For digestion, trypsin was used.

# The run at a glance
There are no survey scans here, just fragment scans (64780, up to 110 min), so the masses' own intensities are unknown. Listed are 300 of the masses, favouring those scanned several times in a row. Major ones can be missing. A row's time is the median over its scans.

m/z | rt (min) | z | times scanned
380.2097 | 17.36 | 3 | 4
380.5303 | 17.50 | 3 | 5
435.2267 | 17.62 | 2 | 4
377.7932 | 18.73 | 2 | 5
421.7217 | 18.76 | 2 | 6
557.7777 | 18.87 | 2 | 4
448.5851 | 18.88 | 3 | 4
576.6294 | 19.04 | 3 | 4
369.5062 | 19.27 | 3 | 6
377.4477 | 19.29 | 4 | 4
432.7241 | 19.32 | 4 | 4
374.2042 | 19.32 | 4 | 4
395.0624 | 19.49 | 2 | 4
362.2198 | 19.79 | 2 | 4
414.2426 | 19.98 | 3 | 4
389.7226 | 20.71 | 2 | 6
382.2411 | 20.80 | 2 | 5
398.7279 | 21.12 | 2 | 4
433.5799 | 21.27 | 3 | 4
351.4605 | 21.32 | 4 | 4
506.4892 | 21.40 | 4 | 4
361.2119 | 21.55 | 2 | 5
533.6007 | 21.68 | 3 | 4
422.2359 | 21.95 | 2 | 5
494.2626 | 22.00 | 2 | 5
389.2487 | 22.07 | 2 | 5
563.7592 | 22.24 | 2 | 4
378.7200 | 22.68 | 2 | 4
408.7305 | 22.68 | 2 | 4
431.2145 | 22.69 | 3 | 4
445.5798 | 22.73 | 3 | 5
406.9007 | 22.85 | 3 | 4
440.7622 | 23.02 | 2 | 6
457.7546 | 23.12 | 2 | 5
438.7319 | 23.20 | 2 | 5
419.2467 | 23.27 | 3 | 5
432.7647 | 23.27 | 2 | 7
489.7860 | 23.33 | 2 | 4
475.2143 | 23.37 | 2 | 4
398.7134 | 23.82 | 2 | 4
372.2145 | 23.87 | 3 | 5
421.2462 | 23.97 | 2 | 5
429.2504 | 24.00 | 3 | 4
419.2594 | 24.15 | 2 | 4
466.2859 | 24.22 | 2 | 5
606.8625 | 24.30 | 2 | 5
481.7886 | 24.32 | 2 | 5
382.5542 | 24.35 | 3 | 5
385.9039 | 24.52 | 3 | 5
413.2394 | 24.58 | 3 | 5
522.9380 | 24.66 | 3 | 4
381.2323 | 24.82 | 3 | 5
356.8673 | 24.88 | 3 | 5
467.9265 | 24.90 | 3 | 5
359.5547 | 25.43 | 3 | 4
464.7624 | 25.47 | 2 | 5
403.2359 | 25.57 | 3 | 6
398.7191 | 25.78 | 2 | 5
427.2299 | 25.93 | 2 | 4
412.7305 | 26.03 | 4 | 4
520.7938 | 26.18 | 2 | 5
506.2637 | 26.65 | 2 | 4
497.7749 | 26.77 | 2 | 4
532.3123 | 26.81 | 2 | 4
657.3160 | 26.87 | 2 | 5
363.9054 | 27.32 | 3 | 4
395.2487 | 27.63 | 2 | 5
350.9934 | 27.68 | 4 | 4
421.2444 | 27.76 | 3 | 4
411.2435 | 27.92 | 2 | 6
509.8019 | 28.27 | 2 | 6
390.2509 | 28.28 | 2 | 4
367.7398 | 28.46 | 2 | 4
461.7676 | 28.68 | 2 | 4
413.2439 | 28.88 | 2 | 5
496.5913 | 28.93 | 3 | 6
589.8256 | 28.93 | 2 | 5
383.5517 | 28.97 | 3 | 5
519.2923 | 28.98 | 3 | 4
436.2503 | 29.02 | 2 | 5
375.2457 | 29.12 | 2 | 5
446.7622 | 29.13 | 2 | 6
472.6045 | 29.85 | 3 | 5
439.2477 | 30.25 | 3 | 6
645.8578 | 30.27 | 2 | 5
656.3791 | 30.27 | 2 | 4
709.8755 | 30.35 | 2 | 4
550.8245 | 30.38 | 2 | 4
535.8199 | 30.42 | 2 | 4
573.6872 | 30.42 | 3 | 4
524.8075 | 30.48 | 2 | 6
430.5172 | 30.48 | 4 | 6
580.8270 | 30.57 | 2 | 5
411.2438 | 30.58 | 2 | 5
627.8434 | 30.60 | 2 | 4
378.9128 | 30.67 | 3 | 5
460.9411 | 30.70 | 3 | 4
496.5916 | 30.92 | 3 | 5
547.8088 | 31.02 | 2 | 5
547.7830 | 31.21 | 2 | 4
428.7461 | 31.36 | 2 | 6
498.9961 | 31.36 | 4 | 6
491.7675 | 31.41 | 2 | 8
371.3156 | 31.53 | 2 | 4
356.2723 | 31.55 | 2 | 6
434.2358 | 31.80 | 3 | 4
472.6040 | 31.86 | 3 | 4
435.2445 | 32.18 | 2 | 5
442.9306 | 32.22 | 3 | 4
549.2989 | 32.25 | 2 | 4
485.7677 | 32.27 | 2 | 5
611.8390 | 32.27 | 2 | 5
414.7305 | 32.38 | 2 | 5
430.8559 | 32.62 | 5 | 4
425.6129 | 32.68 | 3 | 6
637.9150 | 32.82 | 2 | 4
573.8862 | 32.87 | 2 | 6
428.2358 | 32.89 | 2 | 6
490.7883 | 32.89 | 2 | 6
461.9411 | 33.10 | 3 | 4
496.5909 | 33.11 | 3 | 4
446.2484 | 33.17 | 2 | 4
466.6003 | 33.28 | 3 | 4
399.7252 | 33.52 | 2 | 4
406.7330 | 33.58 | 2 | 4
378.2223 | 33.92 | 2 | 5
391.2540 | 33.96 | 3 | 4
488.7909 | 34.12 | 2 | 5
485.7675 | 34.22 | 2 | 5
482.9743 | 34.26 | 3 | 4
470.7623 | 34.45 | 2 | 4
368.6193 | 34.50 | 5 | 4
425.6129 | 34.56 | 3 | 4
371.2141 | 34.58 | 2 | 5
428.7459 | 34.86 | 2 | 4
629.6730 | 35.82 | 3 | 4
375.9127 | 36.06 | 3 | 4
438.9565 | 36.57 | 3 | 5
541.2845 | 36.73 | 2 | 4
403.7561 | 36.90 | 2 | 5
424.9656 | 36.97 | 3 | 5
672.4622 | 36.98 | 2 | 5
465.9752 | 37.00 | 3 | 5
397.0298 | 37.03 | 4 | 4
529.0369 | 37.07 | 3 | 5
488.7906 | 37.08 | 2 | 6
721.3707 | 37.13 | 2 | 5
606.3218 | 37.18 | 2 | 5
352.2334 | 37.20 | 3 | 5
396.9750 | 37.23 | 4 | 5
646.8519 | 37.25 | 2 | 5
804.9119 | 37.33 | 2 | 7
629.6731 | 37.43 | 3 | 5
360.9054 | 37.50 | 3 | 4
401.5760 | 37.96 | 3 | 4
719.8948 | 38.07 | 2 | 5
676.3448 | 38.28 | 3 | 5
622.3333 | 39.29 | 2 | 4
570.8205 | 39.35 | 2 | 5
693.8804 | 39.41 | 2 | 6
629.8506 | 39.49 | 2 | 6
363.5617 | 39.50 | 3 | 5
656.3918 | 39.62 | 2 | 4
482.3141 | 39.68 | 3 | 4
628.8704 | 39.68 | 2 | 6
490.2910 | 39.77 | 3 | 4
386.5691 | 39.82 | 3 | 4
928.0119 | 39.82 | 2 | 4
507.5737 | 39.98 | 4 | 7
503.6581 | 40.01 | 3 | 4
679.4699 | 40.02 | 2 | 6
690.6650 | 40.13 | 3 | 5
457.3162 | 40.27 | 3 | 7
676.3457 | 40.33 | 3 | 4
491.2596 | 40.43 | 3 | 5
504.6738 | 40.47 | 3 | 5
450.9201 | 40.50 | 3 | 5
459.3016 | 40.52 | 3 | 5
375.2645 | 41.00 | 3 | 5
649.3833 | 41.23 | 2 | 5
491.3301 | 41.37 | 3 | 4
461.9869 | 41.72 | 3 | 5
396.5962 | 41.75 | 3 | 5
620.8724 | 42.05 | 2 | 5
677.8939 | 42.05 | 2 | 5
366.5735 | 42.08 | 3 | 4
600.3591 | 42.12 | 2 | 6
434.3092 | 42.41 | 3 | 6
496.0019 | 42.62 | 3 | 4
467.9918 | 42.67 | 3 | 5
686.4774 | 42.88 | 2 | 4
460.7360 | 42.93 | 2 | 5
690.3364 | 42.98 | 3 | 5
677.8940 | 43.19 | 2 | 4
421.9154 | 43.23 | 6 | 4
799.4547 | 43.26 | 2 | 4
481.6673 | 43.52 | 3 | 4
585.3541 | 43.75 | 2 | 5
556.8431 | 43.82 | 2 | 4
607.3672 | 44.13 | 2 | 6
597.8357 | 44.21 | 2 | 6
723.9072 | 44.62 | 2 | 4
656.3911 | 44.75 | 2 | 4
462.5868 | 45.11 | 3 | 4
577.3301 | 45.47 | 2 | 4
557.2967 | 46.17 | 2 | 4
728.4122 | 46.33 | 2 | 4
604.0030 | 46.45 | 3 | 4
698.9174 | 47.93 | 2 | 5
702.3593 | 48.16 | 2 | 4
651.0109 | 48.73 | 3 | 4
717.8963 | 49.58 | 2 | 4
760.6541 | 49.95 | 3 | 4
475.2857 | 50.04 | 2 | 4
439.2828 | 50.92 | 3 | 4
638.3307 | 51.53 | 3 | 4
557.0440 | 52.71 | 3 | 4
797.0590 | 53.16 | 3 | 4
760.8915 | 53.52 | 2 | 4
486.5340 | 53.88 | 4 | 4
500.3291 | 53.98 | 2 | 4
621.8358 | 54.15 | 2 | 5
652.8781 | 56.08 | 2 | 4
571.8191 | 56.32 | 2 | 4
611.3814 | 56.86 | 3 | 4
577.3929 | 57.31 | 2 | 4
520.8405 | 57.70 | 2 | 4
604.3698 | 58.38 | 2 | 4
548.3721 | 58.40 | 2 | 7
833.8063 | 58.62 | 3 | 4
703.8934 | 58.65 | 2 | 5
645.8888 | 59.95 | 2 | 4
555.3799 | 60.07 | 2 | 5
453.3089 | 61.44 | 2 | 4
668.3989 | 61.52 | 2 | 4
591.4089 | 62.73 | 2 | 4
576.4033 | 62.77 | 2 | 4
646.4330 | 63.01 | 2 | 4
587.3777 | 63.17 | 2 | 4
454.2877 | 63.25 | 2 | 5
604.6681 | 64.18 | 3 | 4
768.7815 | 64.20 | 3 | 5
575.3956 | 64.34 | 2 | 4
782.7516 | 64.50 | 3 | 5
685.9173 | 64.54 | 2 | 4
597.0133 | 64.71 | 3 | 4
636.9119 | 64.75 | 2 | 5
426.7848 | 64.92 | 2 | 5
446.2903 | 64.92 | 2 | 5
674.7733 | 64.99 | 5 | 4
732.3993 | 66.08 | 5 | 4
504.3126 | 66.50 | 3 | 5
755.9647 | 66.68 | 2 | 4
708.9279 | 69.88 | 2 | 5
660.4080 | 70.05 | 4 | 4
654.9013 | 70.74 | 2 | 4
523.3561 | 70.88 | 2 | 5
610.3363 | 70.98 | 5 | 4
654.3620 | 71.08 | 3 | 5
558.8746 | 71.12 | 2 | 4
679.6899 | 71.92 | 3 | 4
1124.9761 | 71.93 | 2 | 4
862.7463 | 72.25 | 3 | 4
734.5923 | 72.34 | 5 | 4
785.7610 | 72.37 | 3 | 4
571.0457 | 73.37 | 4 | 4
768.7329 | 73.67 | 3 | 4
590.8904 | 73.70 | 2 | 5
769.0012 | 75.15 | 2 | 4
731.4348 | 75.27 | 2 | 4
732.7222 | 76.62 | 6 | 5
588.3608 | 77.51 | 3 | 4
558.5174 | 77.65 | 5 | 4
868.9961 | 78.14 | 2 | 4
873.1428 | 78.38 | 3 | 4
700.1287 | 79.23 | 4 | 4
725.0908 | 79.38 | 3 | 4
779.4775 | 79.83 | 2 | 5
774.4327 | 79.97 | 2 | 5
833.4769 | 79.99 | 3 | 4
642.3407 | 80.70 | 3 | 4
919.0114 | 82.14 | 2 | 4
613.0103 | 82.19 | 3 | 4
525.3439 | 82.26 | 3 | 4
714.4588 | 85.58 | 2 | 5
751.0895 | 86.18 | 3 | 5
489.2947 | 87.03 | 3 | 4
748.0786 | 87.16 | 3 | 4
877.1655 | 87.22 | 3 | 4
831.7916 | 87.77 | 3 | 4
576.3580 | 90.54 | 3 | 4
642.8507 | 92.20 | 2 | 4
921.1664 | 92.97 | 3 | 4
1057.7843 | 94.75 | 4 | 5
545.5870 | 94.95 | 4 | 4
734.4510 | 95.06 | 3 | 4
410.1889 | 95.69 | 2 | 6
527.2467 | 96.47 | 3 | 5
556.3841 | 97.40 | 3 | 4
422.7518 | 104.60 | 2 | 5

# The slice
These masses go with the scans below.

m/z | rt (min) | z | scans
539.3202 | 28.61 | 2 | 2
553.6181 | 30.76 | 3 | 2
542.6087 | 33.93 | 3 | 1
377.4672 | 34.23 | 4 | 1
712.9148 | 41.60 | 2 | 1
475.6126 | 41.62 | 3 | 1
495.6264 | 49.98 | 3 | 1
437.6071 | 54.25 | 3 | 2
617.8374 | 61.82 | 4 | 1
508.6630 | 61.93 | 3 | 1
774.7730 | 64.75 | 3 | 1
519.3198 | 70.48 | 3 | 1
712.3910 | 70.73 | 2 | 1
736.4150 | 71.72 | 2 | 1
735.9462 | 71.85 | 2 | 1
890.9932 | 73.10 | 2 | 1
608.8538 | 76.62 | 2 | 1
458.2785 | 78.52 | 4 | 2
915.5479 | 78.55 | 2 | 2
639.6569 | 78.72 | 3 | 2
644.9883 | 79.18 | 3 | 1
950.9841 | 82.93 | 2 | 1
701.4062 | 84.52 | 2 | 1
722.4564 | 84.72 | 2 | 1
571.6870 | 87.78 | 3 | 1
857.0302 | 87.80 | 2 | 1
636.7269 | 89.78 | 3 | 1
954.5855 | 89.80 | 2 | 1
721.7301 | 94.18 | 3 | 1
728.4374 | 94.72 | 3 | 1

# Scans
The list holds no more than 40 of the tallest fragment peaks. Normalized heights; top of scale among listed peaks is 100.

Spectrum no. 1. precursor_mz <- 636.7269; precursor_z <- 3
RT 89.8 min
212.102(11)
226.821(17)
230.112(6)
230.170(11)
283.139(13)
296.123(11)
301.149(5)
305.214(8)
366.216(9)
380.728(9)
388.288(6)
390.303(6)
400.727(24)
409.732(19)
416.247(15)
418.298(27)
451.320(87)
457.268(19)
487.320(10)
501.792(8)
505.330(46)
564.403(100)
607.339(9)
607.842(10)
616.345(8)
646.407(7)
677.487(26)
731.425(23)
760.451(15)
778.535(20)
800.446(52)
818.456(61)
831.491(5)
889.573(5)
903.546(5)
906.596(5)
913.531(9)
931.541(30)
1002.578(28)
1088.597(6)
Peak labels: {"y1 +K[TMTpro]": 451.320, "y2 +L": 564.403, "y3 +L": 677.487, "y4 +T": 778.535, "y5 +Q": 906.596, "b1 +[TMTpro]-I": 418.298, "b2 +S": 505.330, "b4 +PE": 731.425, "b5 +S": 818.456, "b6 +L": 931.541, "b7 +A": 1002.578, "y5-NH3": 889.573, "b2-H2O": 487.320, "b5-H2O": 800.446, "b6-H2O": 913.531, "a1": 390.303, "a6": 903.546, "internal-QT-H2O": 212.102, "internal-QT": 230.112, "internal-AQT-H2O": 283.139, "internal-AQT": 301.149, "tag ion": 305.214}
Interpretation: [TMTpro]-ISPESLAQTLLK[TMTpro] [99%]

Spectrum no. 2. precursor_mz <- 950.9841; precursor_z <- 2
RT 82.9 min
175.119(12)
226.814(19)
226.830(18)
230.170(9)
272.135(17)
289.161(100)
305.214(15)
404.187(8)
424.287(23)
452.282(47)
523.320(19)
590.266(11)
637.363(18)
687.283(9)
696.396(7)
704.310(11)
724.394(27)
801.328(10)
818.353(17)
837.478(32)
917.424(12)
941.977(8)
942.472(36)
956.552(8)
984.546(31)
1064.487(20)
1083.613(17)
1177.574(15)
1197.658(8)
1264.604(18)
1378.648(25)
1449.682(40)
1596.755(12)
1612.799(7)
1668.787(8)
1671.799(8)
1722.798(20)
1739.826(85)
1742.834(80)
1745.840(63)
Peak labels: {"y1 +R": 175.119, "y2 +N": 289.161, "y3 +D": 404.187, "y4 +W": 590.266, "y5 +N": 704.310, "y6 +N": 818.353, "y7 +V": 917.424, "y8 +F": 1064.487, "y9 +L": 1177.574, "y10 +S": 1264.604, "y11 +N": 1378.648, "y12 +A": 1449.682, "b1 +[TMTpro]-F": 452.282, "b2 +A": 523.320, "b3 +N": 637.363, "b4 +S": 724.394, "b5 +L": 837.478, "b6 +F": 984.546, "b7 +V": 1083.613, "b8 +N": 1197.658, "b11 +NWD": 1612.799, "y2-NH3": 272.135, "y5-NH3": 687.283, "y6-NH3": 801.328, "a1": 424.287, "a4": 696.396, "a6": 956.552, "precursor-H2O²⁺": 941.977, "precursor-NH3²⁺": 942.472, "tag ion": 305.214}
Interpretation: [TMTpro]-FANSLFVNNWDNR [99%]

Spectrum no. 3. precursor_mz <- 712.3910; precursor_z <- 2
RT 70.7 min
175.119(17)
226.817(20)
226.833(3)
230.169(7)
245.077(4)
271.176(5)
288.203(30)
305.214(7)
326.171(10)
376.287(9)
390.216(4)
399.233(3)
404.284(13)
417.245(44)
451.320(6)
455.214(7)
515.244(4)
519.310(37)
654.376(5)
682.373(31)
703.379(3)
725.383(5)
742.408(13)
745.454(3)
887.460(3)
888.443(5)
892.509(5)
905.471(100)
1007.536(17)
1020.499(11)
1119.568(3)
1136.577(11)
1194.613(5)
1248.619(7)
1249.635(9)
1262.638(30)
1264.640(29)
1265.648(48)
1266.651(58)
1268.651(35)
Peak labels: {"y1 +R": 175.119, "y2 +L": 288.203, "y3 +E": 417.245, "y6 +PLD": 742.408, "y7 +Y": 905.471, "y8 +D": 1020.499, "b1 +[TMTpro]-V": 404.284, "b2 +D": 519.310, "b3 +Y": 682.373, "b5 +PL": 892.509, "b6 +D": 1007.536, "b7 +E": 1136.577, "y2-NH3": 271.176, "y3-H2O": 399.233, "y4-NH3": 515.244, "y6-NH3": 725.383, "y7-H2O": 887.460, "y7-NH3": 888.443, "a1": 376.287, "a3": 654.376, "precursor-H2O²⁺": 703.379, "internal-DE": 245.077, "internal-PLD": 326.171, "internal-PLDE": 455.214, "tag ion": 305.214}
Interpretation: [TMTpro]-VDYPLDELR [99%]

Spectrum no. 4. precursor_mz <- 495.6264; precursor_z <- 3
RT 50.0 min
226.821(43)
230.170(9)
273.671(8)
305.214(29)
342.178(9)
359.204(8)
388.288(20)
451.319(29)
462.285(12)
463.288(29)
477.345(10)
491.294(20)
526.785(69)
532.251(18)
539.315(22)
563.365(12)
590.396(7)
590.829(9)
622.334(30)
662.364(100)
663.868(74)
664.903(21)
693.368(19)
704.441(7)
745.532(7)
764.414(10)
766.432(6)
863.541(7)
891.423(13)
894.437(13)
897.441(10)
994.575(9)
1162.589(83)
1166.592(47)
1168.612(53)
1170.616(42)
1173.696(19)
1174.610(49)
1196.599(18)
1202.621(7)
Peak labels: {"y1 +K[TMTpro]": 451.319, "y5": 863.541, "y6 +M": 994.575, "b1 +[TMTpro]-W": 491.294, "b2 +M": 622.334, "b3 +A": 693.368, "b4 +A": 764.414, "y2-NH3": 590.396, "y3-NH3": 704.441, "tag ion": 305.214}
Interpretation: [TMTpro]-WMAANRK[TMTpro] [90%]

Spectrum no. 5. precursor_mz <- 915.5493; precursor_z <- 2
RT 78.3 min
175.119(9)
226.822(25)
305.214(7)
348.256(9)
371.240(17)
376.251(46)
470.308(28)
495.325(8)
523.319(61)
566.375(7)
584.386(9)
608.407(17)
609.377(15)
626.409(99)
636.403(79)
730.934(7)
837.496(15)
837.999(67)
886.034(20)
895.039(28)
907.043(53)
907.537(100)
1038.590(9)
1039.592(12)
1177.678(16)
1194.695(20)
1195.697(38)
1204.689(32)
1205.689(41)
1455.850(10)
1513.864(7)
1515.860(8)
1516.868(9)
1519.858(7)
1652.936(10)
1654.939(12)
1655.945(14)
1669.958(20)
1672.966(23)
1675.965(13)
Peak labels: {"y1 +R": 175.119, "y3 +PV": 371.240, "y5 +VR": 626.409, "y11": 1194.695, "b1 +[TMTpro]-A": 376.251, "b2 +F": 523.319, "b3 +L": 636.403, "b9": 1204.689, "y5-NH3": 609.377, "y11-NH3": 1177.678, "a1": 348.256, "a2": 495.325, "a3": 608.407, "precursor-NH3²⁺": 907.043, "tag ion": 305.214, "precursor-NH3²⁺ 13C": 907.537, "b9 13C": 1205.689}
Interpretation: [TMTpro]-AFLPGSLVDVRPVR [90%]

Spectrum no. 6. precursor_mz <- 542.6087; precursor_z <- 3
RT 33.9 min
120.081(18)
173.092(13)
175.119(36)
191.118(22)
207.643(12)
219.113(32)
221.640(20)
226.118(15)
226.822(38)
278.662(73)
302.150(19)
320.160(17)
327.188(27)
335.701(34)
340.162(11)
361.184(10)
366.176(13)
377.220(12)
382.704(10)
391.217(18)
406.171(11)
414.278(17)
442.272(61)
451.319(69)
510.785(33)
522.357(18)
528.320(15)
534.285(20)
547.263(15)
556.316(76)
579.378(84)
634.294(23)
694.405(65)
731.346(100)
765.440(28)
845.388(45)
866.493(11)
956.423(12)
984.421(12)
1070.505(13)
Peak labels: {"y1 +R": 175.119, "y3 +AD": 361.184, "y4 +W": 547.263, "y5 +S": 634.294, "y6 +P": 731.346, "y6²⁺": 366.176, "y7 +N": 845.388, "y9 +PQ": 1070.505, "b1 +[TMTpro]-H": 442.272, "b1²⁺": 221.640, "b2 +N": 556.316, "b2²⁺": 278.662, "b3²⁺ +P": 327.188, "b4²⁺ +Q": 391.217, "y8-NH3": 956.423, "b4-NH3²⁺": 382.704, "a1": 414.278, "a2": 528.320, "internal-PQ": 226.118, "internal-NPQ": 340.162}
Interpretation: [TMTpro]-HNPQNPSWADR [99%]

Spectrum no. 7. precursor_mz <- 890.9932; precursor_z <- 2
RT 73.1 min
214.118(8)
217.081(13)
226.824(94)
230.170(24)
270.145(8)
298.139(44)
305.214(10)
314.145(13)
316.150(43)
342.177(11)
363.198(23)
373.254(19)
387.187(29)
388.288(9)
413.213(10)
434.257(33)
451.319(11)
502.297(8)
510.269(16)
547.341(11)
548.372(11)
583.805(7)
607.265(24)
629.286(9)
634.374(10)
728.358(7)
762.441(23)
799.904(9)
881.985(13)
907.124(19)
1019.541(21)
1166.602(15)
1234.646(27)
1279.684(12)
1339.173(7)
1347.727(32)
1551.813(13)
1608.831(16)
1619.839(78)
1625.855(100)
Peak labels: {"y3 +VVR": 373.254, "y4 +E": 502.297, "y10": 1234.646, "y11 +L": 1347.727, "b1 +[TMTpro]-E": 434.257, "b2 +L": 547.341, "b3 +S": 634.374, "b6 +QQE": 1019.541, "b7 +F": 1166.602, "b8 +I": 1279.684, "precursor-H2O²⁺": 881.985, "tag ion": 305.214}
Interpretation: [TMTpro]-ELSQQEFIEVVR [99%]

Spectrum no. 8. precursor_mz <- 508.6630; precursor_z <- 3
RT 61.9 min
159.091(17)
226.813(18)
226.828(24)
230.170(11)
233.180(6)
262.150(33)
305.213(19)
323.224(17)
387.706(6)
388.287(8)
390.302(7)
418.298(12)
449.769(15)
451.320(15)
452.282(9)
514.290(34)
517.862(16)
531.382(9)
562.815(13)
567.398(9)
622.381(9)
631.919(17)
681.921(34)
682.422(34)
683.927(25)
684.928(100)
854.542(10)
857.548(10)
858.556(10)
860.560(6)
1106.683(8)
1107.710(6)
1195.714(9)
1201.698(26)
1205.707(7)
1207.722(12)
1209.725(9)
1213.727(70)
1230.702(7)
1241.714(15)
Peak labels: {"y2 +SR": 262.150, "y7": 1106.683, "b1 +[TMTpro]-I": 418.298, "b2 +L": 531.382, "b4²⁺ +AK[TMTpro]": 517.862, "b5²⁺ +V": 567.398, "b6²⁺ +E": 631.919, "a1": 390.302, "tag ion": 305.213}
Interpretation: [TMTpro]-ILAK[TMTpro]VESR [95%]

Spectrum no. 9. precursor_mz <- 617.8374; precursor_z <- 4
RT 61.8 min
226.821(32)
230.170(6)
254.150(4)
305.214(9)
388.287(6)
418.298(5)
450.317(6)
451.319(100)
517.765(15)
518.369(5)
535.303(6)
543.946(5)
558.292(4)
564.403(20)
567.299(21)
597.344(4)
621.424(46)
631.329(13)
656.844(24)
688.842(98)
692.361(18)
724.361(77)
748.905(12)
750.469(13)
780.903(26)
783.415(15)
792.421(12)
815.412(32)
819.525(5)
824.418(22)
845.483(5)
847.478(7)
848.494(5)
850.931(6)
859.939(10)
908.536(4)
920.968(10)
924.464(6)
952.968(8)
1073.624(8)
Peak labels: {"y1 +K[TMTpro]": 451.319, "y2 +L": 564.403, "y3 +G": 621.424, "y4 +E": 750.469, "y6 +SA": 908.536, "b6²⁺": 517.765, "b7²⁺ +V": 567.299, "b8²⁺ +Q": 631.329, "b9²⁺ +D": 688.842, "b10²⁺ +A": 724.361, "b11²⁺ +L": 780.903, "b12²⁺ +S": 824.418, "b13²⁺ +A": 859.939, "b14²⁺ +E": 924.464, "b15²⁺ +G": 952.968, "b7-H2O²⁺": 558.292, "b12-H2O²⁺": 815.412, "b13-H2O²⁺": 850.931, "tag ion": 305.214}
Interpretation: [TMTpro]-M[Oxidation]AERPEVQDALSAEGLK[TMTpro] [99%]

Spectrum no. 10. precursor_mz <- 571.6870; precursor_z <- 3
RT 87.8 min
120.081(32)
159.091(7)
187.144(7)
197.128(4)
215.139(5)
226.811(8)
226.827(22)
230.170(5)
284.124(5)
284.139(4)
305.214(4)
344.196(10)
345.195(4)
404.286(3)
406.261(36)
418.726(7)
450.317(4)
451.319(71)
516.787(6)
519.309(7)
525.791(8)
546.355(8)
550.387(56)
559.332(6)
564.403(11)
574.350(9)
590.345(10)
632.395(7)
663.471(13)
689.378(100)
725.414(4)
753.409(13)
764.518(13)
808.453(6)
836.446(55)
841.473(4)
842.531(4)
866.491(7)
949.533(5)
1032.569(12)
Peak labels: {"y1 +K[TMTpro]": 451.319, "y2 +V": 550.387, "y3 +L": 663.471, "y4 +T": 764.518, "b1 +[TMTpro]-T": 406.261, "b3 +PA": 574.350, "b4 +D": 689.378, "b5 +F": 836.446, "b6 +L": 949.533, "b7-H2O": 1032.569, "a3": 546.355, "a5": 808.453, "internal-LT-CO": 187.144, "internal-LT-H2O": 197.128, "internal-LT": 215.139, "internal-PAD": 284.124, "imm. F": 120.081, "tag ion": 305.214}
Interpretation: [TMTpro]-TPADFLTLVK[TMTpro] [99%]

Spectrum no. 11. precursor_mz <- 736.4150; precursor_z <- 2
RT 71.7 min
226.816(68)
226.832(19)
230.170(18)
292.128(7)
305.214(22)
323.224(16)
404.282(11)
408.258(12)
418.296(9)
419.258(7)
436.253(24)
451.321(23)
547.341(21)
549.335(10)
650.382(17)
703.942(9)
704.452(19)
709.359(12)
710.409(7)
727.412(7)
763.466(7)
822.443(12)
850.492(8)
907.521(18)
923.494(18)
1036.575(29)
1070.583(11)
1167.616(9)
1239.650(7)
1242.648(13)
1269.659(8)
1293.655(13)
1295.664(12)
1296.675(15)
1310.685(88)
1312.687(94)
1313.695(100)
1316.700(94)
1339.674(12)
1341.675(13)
Peak labels: {"y6": 709.359, "y7 +L": 822.443, "y8 +T": 923.494, "y9 +L": 1036.575, "b1 +[TMTpro]-M": 436.253, "b2 +L": 549.335, "b3 +T": 650.382, "b4 +L": 763.466, "b5 +S": 850.492, "b6 +G": 907.521, "b7 +Y": 1070.583, "a1": 408.258, "precursor-H2O²⁺": 727.412, "tag ion": 305.214}
Interpretation: [TMTpro]-MLTLSGYQVR [99%]

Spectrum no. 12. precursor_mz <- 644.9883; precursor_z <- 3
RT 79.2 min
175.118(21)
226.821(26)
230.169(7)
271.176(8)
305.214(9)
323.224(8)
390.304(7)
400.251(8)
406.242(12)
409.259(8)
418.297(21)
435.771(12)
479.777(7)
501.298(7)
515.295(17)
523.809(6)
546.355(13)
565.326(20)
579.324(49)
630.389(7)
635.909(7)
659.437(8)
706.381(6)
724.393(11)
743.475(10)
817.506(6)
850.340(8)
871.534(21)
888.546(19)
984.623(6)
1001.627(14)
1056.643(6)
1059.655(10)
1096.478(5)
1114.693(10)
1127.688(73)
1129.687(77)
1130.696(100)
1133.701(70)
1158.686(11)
Peak labels: {"y1 +R": 175.118, "y6": 850.340, "y8 +FV": 1096.478, "b4": 724.393, "b4-H2O": 706.381, "tag ion": 305.214}
Interpretation: [TMTpro]-FANSLFVNNW[Dioxidation]DNR [35%]

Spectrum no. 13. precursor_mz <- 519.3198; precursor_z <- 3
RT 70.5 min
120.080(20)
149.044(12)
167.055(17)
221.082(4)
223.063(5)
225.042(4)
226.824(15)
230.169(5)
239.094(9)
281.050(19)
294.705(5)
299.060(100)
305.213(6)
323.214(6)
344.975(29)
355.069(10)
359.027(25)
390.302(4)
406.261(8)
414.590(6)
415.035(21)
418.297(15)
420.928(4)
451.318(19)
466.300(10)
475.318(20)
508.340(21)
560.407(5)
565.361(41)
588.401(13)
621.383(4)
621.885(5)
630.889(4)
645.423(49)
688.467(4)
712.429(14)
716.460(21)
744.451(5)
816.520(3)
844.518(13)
Peak labels: {"y1 +K[TMTpro]": 451.318, "y2 +G": 508.340, "y3 +G": 565.361, "y4 +F": 712.429, "b1 +[TMTpro]-L": 418.297, "b2 +G": 475.318, "b3 +L": 588.401, "b4 +G": 645.423, "b5 +A": 716.460, "b6 +Q": 844.518, "a1": 390.302, "a3": 560.407, "a5": 688.467, "a6": 816.520, "imm. F": 120.080, "tag ion": 305.213}
Interpretation: [TMTpro]-LGLGAQFGGK[TMTpro] [99%]

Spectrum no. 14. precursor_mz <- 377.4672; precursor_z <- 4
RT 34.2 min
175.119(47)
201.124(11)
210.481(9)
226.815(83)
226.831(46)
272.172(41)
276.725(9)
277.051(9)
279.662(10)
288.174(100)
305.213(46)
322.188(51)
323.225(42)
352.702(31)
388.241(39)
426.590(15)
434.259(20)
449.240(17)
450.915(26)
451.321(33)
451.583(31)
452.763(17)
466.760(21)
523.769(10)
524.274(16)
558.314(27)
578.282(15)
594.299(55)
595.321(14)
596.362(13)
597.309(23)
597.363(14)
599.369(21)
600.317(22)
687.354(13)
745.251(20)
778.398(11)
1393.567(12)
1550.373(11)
Peak labels: {"y1 +R": 175.119, "y2 +P": 272.172, "y4²⁺ +FR": 288.174, "y8²⁺": 523.769, "b3²⁺ +[TMTpro]-REN": 352.702, "b5²⁺ +VE": 466.760, "y4-NH3": 558.314, "y4-NH3²⁺": 279.662, "y5-NH3": 687.354, "tag ion": 305.213}
Interpretation: [TMTpro]-RENVEFRPR [80%]

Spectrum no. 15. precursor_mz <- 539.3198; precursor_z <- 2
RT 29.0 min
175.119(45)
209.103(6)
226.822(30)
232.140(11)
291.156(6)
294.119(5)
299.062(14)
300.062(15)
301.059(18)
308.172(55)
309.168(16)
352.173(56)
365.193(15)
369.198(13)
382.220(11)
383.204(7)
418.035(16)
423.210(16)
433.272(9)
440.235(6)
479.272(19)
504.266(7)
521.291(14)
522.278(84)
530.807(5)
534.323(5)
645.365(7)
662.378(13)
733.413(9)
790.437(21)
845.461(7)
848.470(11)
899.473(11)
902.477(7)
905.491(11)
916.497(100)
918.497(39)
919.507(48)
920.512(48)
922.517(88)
Peak labels: {"y1 +R": 175.119, "y6": 645.365, "b1 +[TMTpro]-Q": 433.272, "b2 +T": 534.323, "b3 +Q": 662.378, "b4 +A": 733.413, "b5 +G": 790.437, "precursor-NH3²⁺": 530.807}
Interpretation: [TMTpro]-QTQAGLR [90%]

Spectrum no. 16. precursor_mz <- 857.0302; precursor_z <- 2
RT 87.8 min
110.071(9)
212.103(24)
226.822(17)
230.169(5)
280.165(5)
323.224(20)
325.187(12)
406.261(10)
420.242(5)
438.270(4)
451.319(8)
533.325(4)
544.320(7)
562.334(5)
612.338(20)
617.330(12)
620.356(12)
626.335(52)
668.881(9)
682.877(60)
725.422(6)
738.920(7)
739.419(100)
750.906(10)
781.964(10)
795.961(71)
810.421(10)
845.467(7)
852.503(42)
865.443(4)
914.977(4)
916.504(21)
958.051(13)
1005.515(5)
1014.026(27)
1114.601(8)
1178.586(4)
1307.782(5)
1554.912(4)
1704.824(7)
Peak labels: {"y1 +K[TMTpro]": 451.319, "y9": 1307.782, "b1 +[TMTpro]-T": 406.261}
Interpretation: [TMTpro]-TPADFLTLVK[TMTpro] [40%]

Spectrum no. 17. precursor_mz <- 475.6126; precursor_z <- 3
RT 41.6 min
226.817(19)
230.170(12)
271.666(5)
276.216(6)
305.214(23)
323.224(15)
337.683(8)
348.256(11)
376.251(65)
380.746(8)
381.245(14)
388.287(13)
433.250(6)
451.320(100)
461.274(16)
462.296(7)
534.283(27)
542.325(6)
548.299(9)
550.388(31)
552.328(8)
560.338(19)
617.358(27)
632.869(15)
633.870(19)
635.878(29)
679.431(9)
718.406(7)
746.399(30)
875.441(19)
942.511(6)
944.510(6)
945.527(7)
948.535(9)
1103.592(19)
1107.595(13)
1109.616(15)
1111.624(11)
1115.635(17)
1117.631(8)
Peak labels: {"y1 +K[TMTpro]": 451.320, "y2 +V": 550.388, "y3 +E": 679.431, "y5²⁺ +GE": 433.250, "b1 +[TMTpro]-A": 376.251, "b3 +PS": 560.338, "b4 +G": 617.358, "b5 +E": 746.399, "b6 +E": 875.441, "b3-H2O": 542.325, "a1": 348.256, "a5": 718.406, "tag ion": 305.214}
Interpretation: [TMTpro]-APSGEEVK[TMTpro] [99%]

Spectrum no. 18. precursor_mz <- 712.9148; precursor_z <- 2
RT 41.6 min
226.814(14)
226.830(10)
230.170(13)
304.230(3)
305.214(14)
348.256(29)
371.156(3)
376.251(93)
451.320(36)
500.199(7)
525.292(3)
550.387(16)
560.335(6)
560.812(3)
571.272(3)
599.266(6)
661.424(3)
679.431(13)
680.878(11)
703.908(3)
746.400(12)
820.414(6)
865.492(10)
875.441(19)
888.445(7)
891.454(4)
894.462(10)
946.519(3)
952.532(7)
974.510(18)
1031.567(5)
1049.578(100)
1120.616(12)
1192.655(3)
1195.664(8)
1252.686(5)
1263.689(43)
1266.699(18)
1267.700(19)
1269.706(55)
The same neutral mass as scan 17, at another charge and at about the same time. Shared peaks include that scan's b1, b3, b5, b6, y1, y2 and y3.
Peak labels: {"y1 +K[TMTpro]": 451.320, "y2 +V": 550.387, "y3 +E": 679.431, "y5 +GE": 865.492, "y6 +S": 952.532, "y7 +P": 1049.578, "y7²⁺": 525.292, "b1 +[TMTpro]-A": 376.251, "b3 +PS": 560.335, "b5 +GE": 746.400, "b6 +E": 875.441, "b7 +V": 974.510, "y3-H2O": 661.424, "y7-H2O": 1031.567, "a1": 348.256, "a7": 946.519, "precursor-H2O²⁺": 703.908, "internal-PSGE": 371.156, "internal-PSGEE": 500.199, "internal-PSGEEV": 599.266, "tag ion": 305.214}
Interpretation: [TMTpro]-APSGEEVK[TMTpro] [99%]

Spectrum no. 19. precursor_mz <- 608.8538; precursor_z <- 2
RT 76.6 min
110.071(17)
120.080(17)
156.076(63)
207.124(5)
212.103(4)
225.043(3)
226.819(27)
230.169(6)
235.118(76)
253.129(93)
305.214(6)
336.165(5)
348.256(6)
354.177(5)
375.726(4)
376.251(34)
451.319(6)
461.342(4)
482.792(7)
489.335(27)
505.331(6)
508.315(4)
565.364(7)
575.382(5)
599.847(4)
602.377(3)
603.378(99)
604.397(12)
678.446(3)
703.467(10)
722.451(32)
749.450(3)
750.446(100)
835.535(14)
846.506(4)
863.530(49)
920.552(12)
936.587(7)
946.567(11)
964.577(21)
Peak labels: {"y1 +H": 156.076, "y2 +P": 253.129, "y3 +T": 354.177, "b1 +[TMTpro]-A": 376.251, "b2 +L": 489.335, "b3 +N": 603.378, "b4 +F": 750.446, "b5 +L": 863.530, "b6 +T": 964.577, "y2-H2O": 235.118, "y3-H2O": 336.165, "b5-NH3": 846.506, "b6-H2O": 946.567, "a1": 348.256, "a2": 461.342, "a3": 575.382, "a4": 722.451, "a5": 835.535, "a6": 936.587, "precursor-H2O²⁺": 599.847, "imm. H": 110.071, "imm. F": 120.080, "tag ion": 305.214}
Interpretation: [TMTpro]-ALNFLTPH [99%]

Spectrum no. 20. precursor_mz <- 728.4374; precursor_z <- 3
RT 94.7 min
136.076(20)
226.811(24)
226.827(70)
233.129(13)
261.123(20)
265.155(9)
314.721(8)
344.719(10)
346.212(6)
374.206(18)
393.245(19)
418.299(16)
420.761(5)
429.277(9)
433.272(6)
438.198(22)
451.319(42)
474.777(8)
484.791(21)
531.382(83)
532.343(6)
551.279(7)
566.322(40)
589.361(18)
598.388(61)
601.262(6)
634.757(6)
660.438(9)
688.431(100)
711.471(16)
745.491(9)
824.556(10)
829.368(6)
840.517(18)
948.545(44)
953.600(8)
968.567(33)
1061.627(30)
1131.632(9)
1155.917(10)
Peak labels: {"y1 +K[TMTpro]": 451.319, "y2 +F": 598.388, "y3 +L": 711.471, "y4 +L": 824.556, "y5 +E": 953.600, "b1 +[TMTpro]-I": 418.299, "b2 +L": 531.382, "b5 +PPD": 840.517, "b6 +Q": 968.567, "b7 +Y": 1131.632, "internal-PPDQ": 438.198, "internal-PPDQY": 601.262, "imm. Y": 136.076}
Interpretation: [TMTpro]-ILPPDQYVELLFK[TMTpro] [99%]

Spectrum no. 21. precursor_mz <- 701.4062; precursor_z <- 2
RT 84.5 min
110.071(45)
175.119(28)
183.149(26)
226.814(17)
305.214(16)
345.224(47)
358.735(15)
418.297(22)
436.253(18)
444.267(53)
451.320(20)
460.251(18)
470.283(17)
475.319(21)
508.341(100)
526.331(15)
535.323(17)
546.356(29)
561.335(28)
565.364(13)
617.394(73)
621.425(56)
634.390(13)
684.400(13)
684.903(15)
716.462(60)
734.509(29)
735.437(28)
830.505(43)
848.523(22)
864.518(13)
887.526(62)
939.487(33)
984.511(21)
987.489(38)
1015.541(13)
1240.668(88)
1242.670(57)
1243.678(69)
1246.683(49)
Peak labels: {"y1 +R": 175.119, "y5": 561.335, "y8 +FFE": 984.511, "b1 +[TMTpro]-L": 418.297, "b2 +F": 565.364, "b6": 1015.541, "tag ion": 305.214}
Interpretation: [TMTpro]-LFFESSLVR [90%]
Looks chimeric with: [TMTpro]-AVAAVNGPIAQALIGK[TMTpro]/3 at m/z 701.10, with y1 451.320, b2 475.319, y2 508.341, b3 546.356, b4 617.394, y3 621.425, b5 716.462, y4 734.509, b6 830.505, b7 887.526

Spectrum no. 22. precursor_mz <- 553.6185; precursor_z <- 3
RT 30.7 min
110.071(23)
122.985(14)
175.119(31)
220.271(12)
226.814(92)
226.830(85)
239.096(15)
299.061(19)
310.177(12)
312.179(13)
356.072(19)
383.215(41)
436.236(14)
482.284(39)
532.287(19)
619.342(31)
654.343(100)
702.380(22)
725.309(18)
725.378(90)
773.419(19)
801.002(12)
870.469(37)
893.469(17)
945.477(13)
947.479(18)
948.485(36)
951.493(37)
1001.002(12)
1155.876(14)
Peak labels: {"y1 +R": 175.119, "y2 +H": 312.179, "y3 +A": 383.215, "y4 +V": 482.284, "y5 +H": 619.342, "y5²⁺": 310.177, "b3 +[TMTpro]-YAD": 654.343, "b4 +A": 725.378, "b6 +PA": 893.469, "y6-CH4SO": 702.380, "y7-CH4SO": 773.419, "y8-CH4SO": 870.469, "precursor-CH4SO³⁺": 532.287, "imm. H": 110.071}
Interpretation: [TMTpro]-YADAPAM[Oxidation]HVAHR [99%]

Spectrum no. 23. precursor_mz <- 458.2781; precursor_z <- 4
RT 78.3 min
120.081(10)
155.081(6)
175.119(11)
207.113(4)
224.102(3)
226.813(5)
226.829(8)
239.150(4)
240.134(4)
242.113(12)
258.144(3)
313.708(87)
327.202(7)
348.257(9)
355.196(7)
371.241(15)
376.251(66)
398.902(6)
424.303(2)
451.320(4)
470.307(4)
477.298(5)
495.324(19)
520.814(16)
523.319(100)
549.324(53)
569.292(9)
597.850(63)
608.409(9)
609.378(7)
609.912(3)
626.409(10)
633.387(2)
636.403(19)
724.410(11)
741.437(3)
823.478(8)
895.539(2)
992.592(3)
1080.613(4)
Same neutral mass as scan 5, at another charge and at about the same time. Shared peaks include scan 5's b1, b2, b3, y1, y3 and y5.
Peak labels: {"y1 +R": 175.119, "y3 +PV": 371.241, "y5 +VR": 626.409, "y5²⁺": 313.708, "y6 +D": 741.437, "y8²⁺ +LV": 477.298, "y9²⁺ +S": 520.814, "y10²⁺ +G": 549.324, "y11²⁺ +P": 597.850, "y11³⁺": 398.902, "b1 +[TMTpro]-A": 376.251, "b2 +F": 523.319, "b3 +L": 636.403, "y5-NH3": 609.378, "y6-NH3": 724.410, "y7-NH3": 823.478, "y10-NH3": 1080.613, "a1": 348.257, "a2": 495.324, "a3": 608.409, "internal-PG": 155.081, "internal-PGS-H2O": 224.102, "internal-GSL-H2O": 240.134, "internal-PGS": 242.113, "internal-GSL": 258.144, "internal-LPGS": 355.196, "internal-PGSLVD": 569.292, "imm. F": 120.081}
Interpretation: [TMTpro]-AFLPGSLVDVRPVR [99%]

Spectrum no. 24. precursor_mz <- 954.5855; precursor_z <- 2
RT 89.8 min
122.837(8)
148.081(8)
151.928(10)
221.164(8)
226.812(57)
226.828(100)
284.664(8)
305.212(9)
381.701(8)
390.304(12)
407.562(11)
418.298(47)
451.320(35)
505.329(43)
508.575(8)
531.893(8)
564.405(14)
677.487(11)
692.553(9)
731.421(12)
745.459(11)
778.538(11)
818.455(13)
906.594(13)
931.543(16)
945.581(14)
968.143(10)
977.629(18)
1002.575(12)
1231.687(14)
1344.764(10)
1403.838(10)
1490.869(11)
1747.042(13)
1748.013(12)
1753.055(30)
The same neutral mass as scan 1, at another charge and at about the same time. The peaks in common include scan 1's b5, b6, b7, y1, y2, y3, y4 and y5.
Peak labels: {"y1 +K[TMTpro]": 451.320, "y2 +L": 564.405, "y3 +L": 677.487, "y4 +T": 778.538, "y5 +Q": 906.594, "y6 +A": 977.629, "y10": 1403.838, "y11 +S": 1490.869, "b1 +[TMTpro]-I": 418.298, "b2 +S": 505.329, "b4 +PE": 731.421, "b5 +S": 818.455, "b6 +L": 931.543, "b7 +A": 1002.575, "b9 +QT": 1231.687, "b10 +L": 1344.764, "a1": 390.304, "precursor-H2O²⁺": 945.581, "tag ion": 305.212}
Interpretation: [TMTpro]-ISPESLAQTLLK[TMTpro] [99%]

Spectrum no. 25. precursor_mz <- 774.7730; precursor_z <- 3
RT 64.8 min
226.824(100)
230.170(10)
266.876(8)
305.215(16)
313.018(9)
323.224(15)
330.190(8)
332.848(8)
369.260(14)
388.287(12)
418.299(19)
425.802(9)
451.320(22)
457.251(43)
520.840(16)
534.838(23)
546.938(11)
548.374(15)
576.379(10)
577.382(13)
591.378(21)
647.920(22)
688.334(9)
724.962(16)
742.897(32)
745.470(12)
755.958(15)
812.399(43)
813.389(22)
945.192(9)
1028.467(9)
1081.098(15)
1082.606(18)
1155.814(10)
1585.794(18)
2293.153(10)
Peak labels: {"y4": 457.251, "y8": 812.399, "y10 +TN[Deamidated]": 1028.467, "y15": 1585.794, "b1²⁺ +[TMTpro]-K[TMTpro]": 369.260, "b4²⁺ +PSF": 534.838, "b5²⁺ +L": 591.378, "b6²⁺ +I": 647.920, "b8²⁺ +TN[Deamidated]": 755.958, "tag ion": 305.215}
Interpretation: [TMTpro]-K[TMTpro]PSFLITN[Deamidated]PGSNQGPR [85%] or [TMTpro]-K[TMTpro]PSFLITNPGSN[Deamidated]QGPR [5%]

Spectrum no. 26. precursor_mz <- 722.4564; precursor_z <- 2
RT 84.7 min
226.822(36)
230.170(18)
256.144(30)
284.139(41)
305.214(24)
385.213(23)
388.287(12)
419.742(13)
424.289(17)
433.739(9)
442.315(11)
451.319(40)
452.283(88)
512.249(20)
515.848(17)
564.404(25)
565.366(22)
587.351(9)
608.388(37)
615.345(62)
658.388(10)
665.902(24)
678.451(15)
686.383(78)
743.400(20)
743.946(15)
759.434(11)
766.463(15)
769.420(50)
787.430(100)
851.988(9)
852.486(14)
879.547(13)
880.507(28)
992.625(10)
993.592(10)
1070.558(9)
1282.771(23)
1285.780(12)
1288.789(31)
Peak labels: {"y1 +K[TMTpro]": 451.319, "y2 +L": 564.404, "y4 +SD": 766.463, "y5 +L": 879.547, "y6 +I": 992.625, "b1 +[TMTpro]-F": 452.283, "b2 +I": 565.366, "b3 +L": 678.451, "b5 +SD": 880.507, "b6 +L": 993.592, "a1": 424.289, "tag ion": 305.214}
Interpretation: [TMTpro]-FILSDLK[TMTpro] [95%]

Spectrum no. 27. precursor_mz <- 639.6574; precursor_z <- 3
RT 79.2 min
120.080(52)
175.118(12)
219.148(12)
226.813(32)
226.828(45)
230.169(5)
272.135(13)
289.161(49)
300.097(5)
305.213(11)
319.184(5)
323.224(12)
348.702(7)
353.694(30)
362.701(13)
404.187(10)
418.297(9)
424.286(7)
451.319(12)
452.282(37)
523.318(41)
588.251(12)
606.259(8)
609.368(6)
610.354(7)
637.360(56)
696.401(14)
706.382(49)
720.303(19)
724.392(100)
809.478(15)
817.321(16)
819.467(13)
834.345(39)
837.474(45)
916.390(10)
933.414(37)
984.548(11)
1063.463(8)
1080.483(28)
Relative to scan 2, the neutral mass is about 16.00 Da heavier. The peaks in common include scan 2's b2, b3, b4, b5, b6, y1, y2 and y3. Shifted by that mass: that scan's y4 to 606.259, y5 to 720.303, y6 to 834.345, y7 to 933.414, y8 to 1080.483.
Peak labels: {"y1 +R": 175.118, "y2 +N": 289.161, "y3 +D": 404.187, "y4 +W[Oxidation]": 606.259, "y5 +N": 720.303, "y6 +N": 834.345, "y7 +V": 933.414, "y8 +F": 1080.483, "b1 +[TMTpro]-F": 452.282, "b2 +A": 523.318, "b3 +N": 637.360, "b4 +S": 724.392, "b5 +L": 837.474, "b6 +F": 984.548, "y2-NH3": 272.135, "y4-H2O": 588.251, "y6-NH3": 817.321, "y7-NH3": 916.390, "y8-NH3": 1063.463, "b4-H2O": 706.382, "b5-H2O": 819.467, "a1": 424.286, "a3": 609.368, "a4": 696.401, "a5": 809.478, "imm. F": 120.080, "tag ion": 305.213}
Interpretation: [TMTpro]-FANSLFVNNW[Oxidation]DNR [90%]

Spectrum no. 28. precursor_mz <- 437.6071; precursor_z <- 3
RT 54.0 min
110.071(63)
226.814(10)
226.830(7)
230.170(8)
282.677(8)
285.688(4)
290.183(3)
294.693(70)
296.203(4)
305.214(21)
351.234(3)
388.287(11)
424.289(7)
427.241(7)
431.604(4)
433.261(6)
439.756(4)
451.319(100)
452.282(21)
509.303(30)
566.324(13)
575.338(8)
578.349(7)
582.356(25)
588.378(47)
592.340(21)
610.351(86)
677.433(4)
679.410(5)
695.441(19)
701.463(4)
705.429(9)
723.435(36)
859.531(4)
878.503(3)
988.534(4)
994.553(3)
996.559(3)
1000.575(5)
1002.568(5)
Peak labels: {"y5": 588.378, "y6 +L": 701.463, "y8 +AS": 859.531, "b1 +[TMTpro]-F": 452.282, "b3 +AS": 610.351, "b4 +L": 723.435, "b3-H2O": 592.340, "b4-H2O": 705.429, "a1": 424.289, "a3": 582.356, "a4": 695.441, "precursor-H2O³⁺": 431.604, "tag ion": 305.214}
Interpretation: [TMTpro]-FASLLLVLM [30%]

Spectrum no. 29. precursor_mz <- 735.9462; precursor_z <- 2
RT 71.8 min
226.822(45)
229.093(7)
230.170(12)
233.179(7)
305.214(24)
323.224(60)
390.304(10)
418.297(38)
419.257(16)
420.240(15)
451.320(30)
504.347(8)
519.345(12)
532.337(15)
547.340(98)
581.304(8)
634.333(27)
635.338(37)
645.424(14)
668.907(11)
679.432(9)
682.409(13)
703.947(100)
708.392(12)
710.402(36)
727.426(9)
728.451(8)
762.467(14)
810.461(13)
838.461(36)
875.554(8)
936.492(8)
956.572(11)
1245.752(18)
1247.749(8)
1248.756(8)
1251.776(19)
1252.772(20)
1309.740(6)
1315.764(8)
Peak labels: {"y1 +K[TMTpro]": 451.320, "y3 +LD": 679.432, "b1 +[TMTpro]-N": 419.257, "b2 +L": 532.337, "b3 +L": 645.424, "y4-CH4SO": 762.467, "y5-CH4SO": 875.554, "b6-CH4SO": 956.572, "a2": 504.347, "precursor-CH4SO²⁺": 703.947, "precursor-NH3²⁺": 727.426, "tag ion": 305.214}
Interpretation: [TMTpro]-NLLM[Oxidation]LDK[TMTpro] [90%]

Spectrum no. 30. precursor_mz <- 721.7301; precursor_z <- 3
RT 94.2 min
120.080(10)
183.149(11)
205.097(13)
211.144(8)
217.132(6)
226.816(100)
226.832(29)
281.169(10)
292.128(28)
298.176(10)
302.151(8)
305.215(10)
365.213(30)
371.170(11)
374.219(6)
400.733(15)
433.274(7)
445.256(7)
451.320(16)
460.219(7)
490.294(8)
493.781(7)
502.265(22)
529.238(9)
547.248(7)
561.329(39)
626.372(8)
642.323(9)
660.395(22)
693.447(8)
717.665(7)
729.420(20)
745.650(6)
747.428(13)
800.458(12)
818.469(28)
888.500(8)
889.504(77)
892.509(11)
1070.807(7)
Peak labels: {"y1 +W": 205.097, "y2 +S": 292.128, "y4 +PI": 502.265, "b1 +[TMTpro]-Q": 433.274, "b2 +G": 490.294, "b3 +A": 561.329, "b4 +V": 660.395, "b5 +S": 747.428, "b6 +A": 818.469, "b7 +A": 889.504, "b5-H2O": 729.420, "b6-H2O": 800.458, "internal-LP-CO": 183.149, "internal-LP": 211.144, "internal-PIS": 298.176, "internal-PFG": 302.151, "internal-PFGSA": 460.219, "internal-PFGSAS": 547.248, "imm. F": 120.080, "tag ion": 305.215}
Interpretation: [TMTpro]-QGAVSAAPFGSASILPISW [99%]

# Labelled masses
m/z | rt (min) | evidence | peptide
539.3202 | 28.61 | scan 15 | [TMTpro]-QTQAGLR
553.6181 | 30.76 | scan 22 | [TMTpro]-YADAPAM[Oxidation]HVAHR
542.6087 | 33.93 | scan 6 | [TMTpro]-HNPQNPSWADR
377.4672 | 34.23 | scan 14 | [TMTpro]-RENVEFRPR (uncertain)
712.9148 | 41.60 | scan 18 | [TMTpro]-APSGEEVK[TMTpro]
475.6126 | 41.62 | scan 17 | [TMTpro]-APSGEEVK[TMTpro]
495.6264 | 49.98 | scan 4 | [TMTpro]-WMAANRK[TMTpro]
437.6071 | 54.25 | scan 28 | [TMTpro]-FASLLLVLM (only a guess)
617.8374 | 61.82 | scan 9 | [TMTpro]-M[Oxidation]AERPEVQDALSAEGLK[TMTpro]
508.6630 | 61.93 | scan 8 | [TMTpro]-ILAK[TMTpro]VESR
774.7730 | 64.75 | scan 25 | [TMTpro]-K[TMTpro]PSFLITN[Deamidated]PGSNQGPR (site uncertain)
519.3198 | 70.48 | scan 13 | [TMTpro]-LGLGAQFGGK[TMTpro]
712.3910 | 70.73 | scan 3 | [TMTpro]-VDYPLDELR
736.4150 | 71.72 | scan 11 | [TMTpro]-MLTLSGYQVR
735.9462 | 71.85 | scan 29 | [TMTpro]-NLLM[Oxidation]LDK[TMTpro]
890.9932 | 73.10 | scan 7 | [TMTpro]-ELSQQEFIEVVR
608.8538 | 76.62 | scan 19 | [TMTpro]-ALNFLTPH
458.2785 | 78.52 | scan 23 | [TMTpro]-AFLPGSLVDVRPVR
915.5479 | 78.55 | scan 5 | [TMTpro]-AFLPGSLVDVRPVR
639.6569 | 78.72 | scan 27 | [TMTpro]-FANSLFVNNW[Oxidation]DNR
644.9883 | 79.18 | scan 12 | [TMTpro]-FANSLFVNNW[Dioxidation]DNR (only a guess)
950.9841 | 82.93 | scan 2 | [TMTpro]-FANSLFVNNWDNR
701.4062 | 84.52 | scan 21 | [TMTpro]-LFFESSLVR
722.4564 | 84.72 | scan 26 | [TMTpro]-FILSDLK[TMTpro]
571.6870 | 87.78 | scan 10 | [TMTpro]-TPADFLTLVK[TMTpro]
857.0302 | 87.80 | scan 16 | [TMTpro]-TPADFLTLVK[TMTpro] (only a guess)
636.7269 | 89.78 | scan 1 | [TMTpro]-ISPESLAQTLLK[TMTpro]
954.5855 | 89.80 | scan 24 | [TMTpro]-ISPESLAQTLLK[TMTpro]
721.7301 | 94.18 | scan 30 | [TMTpro]-QGAVSAAPFGSASILPISW
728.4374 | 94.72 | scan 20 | [TMTpro]-ILPPDQYVELLFK[TMTpro]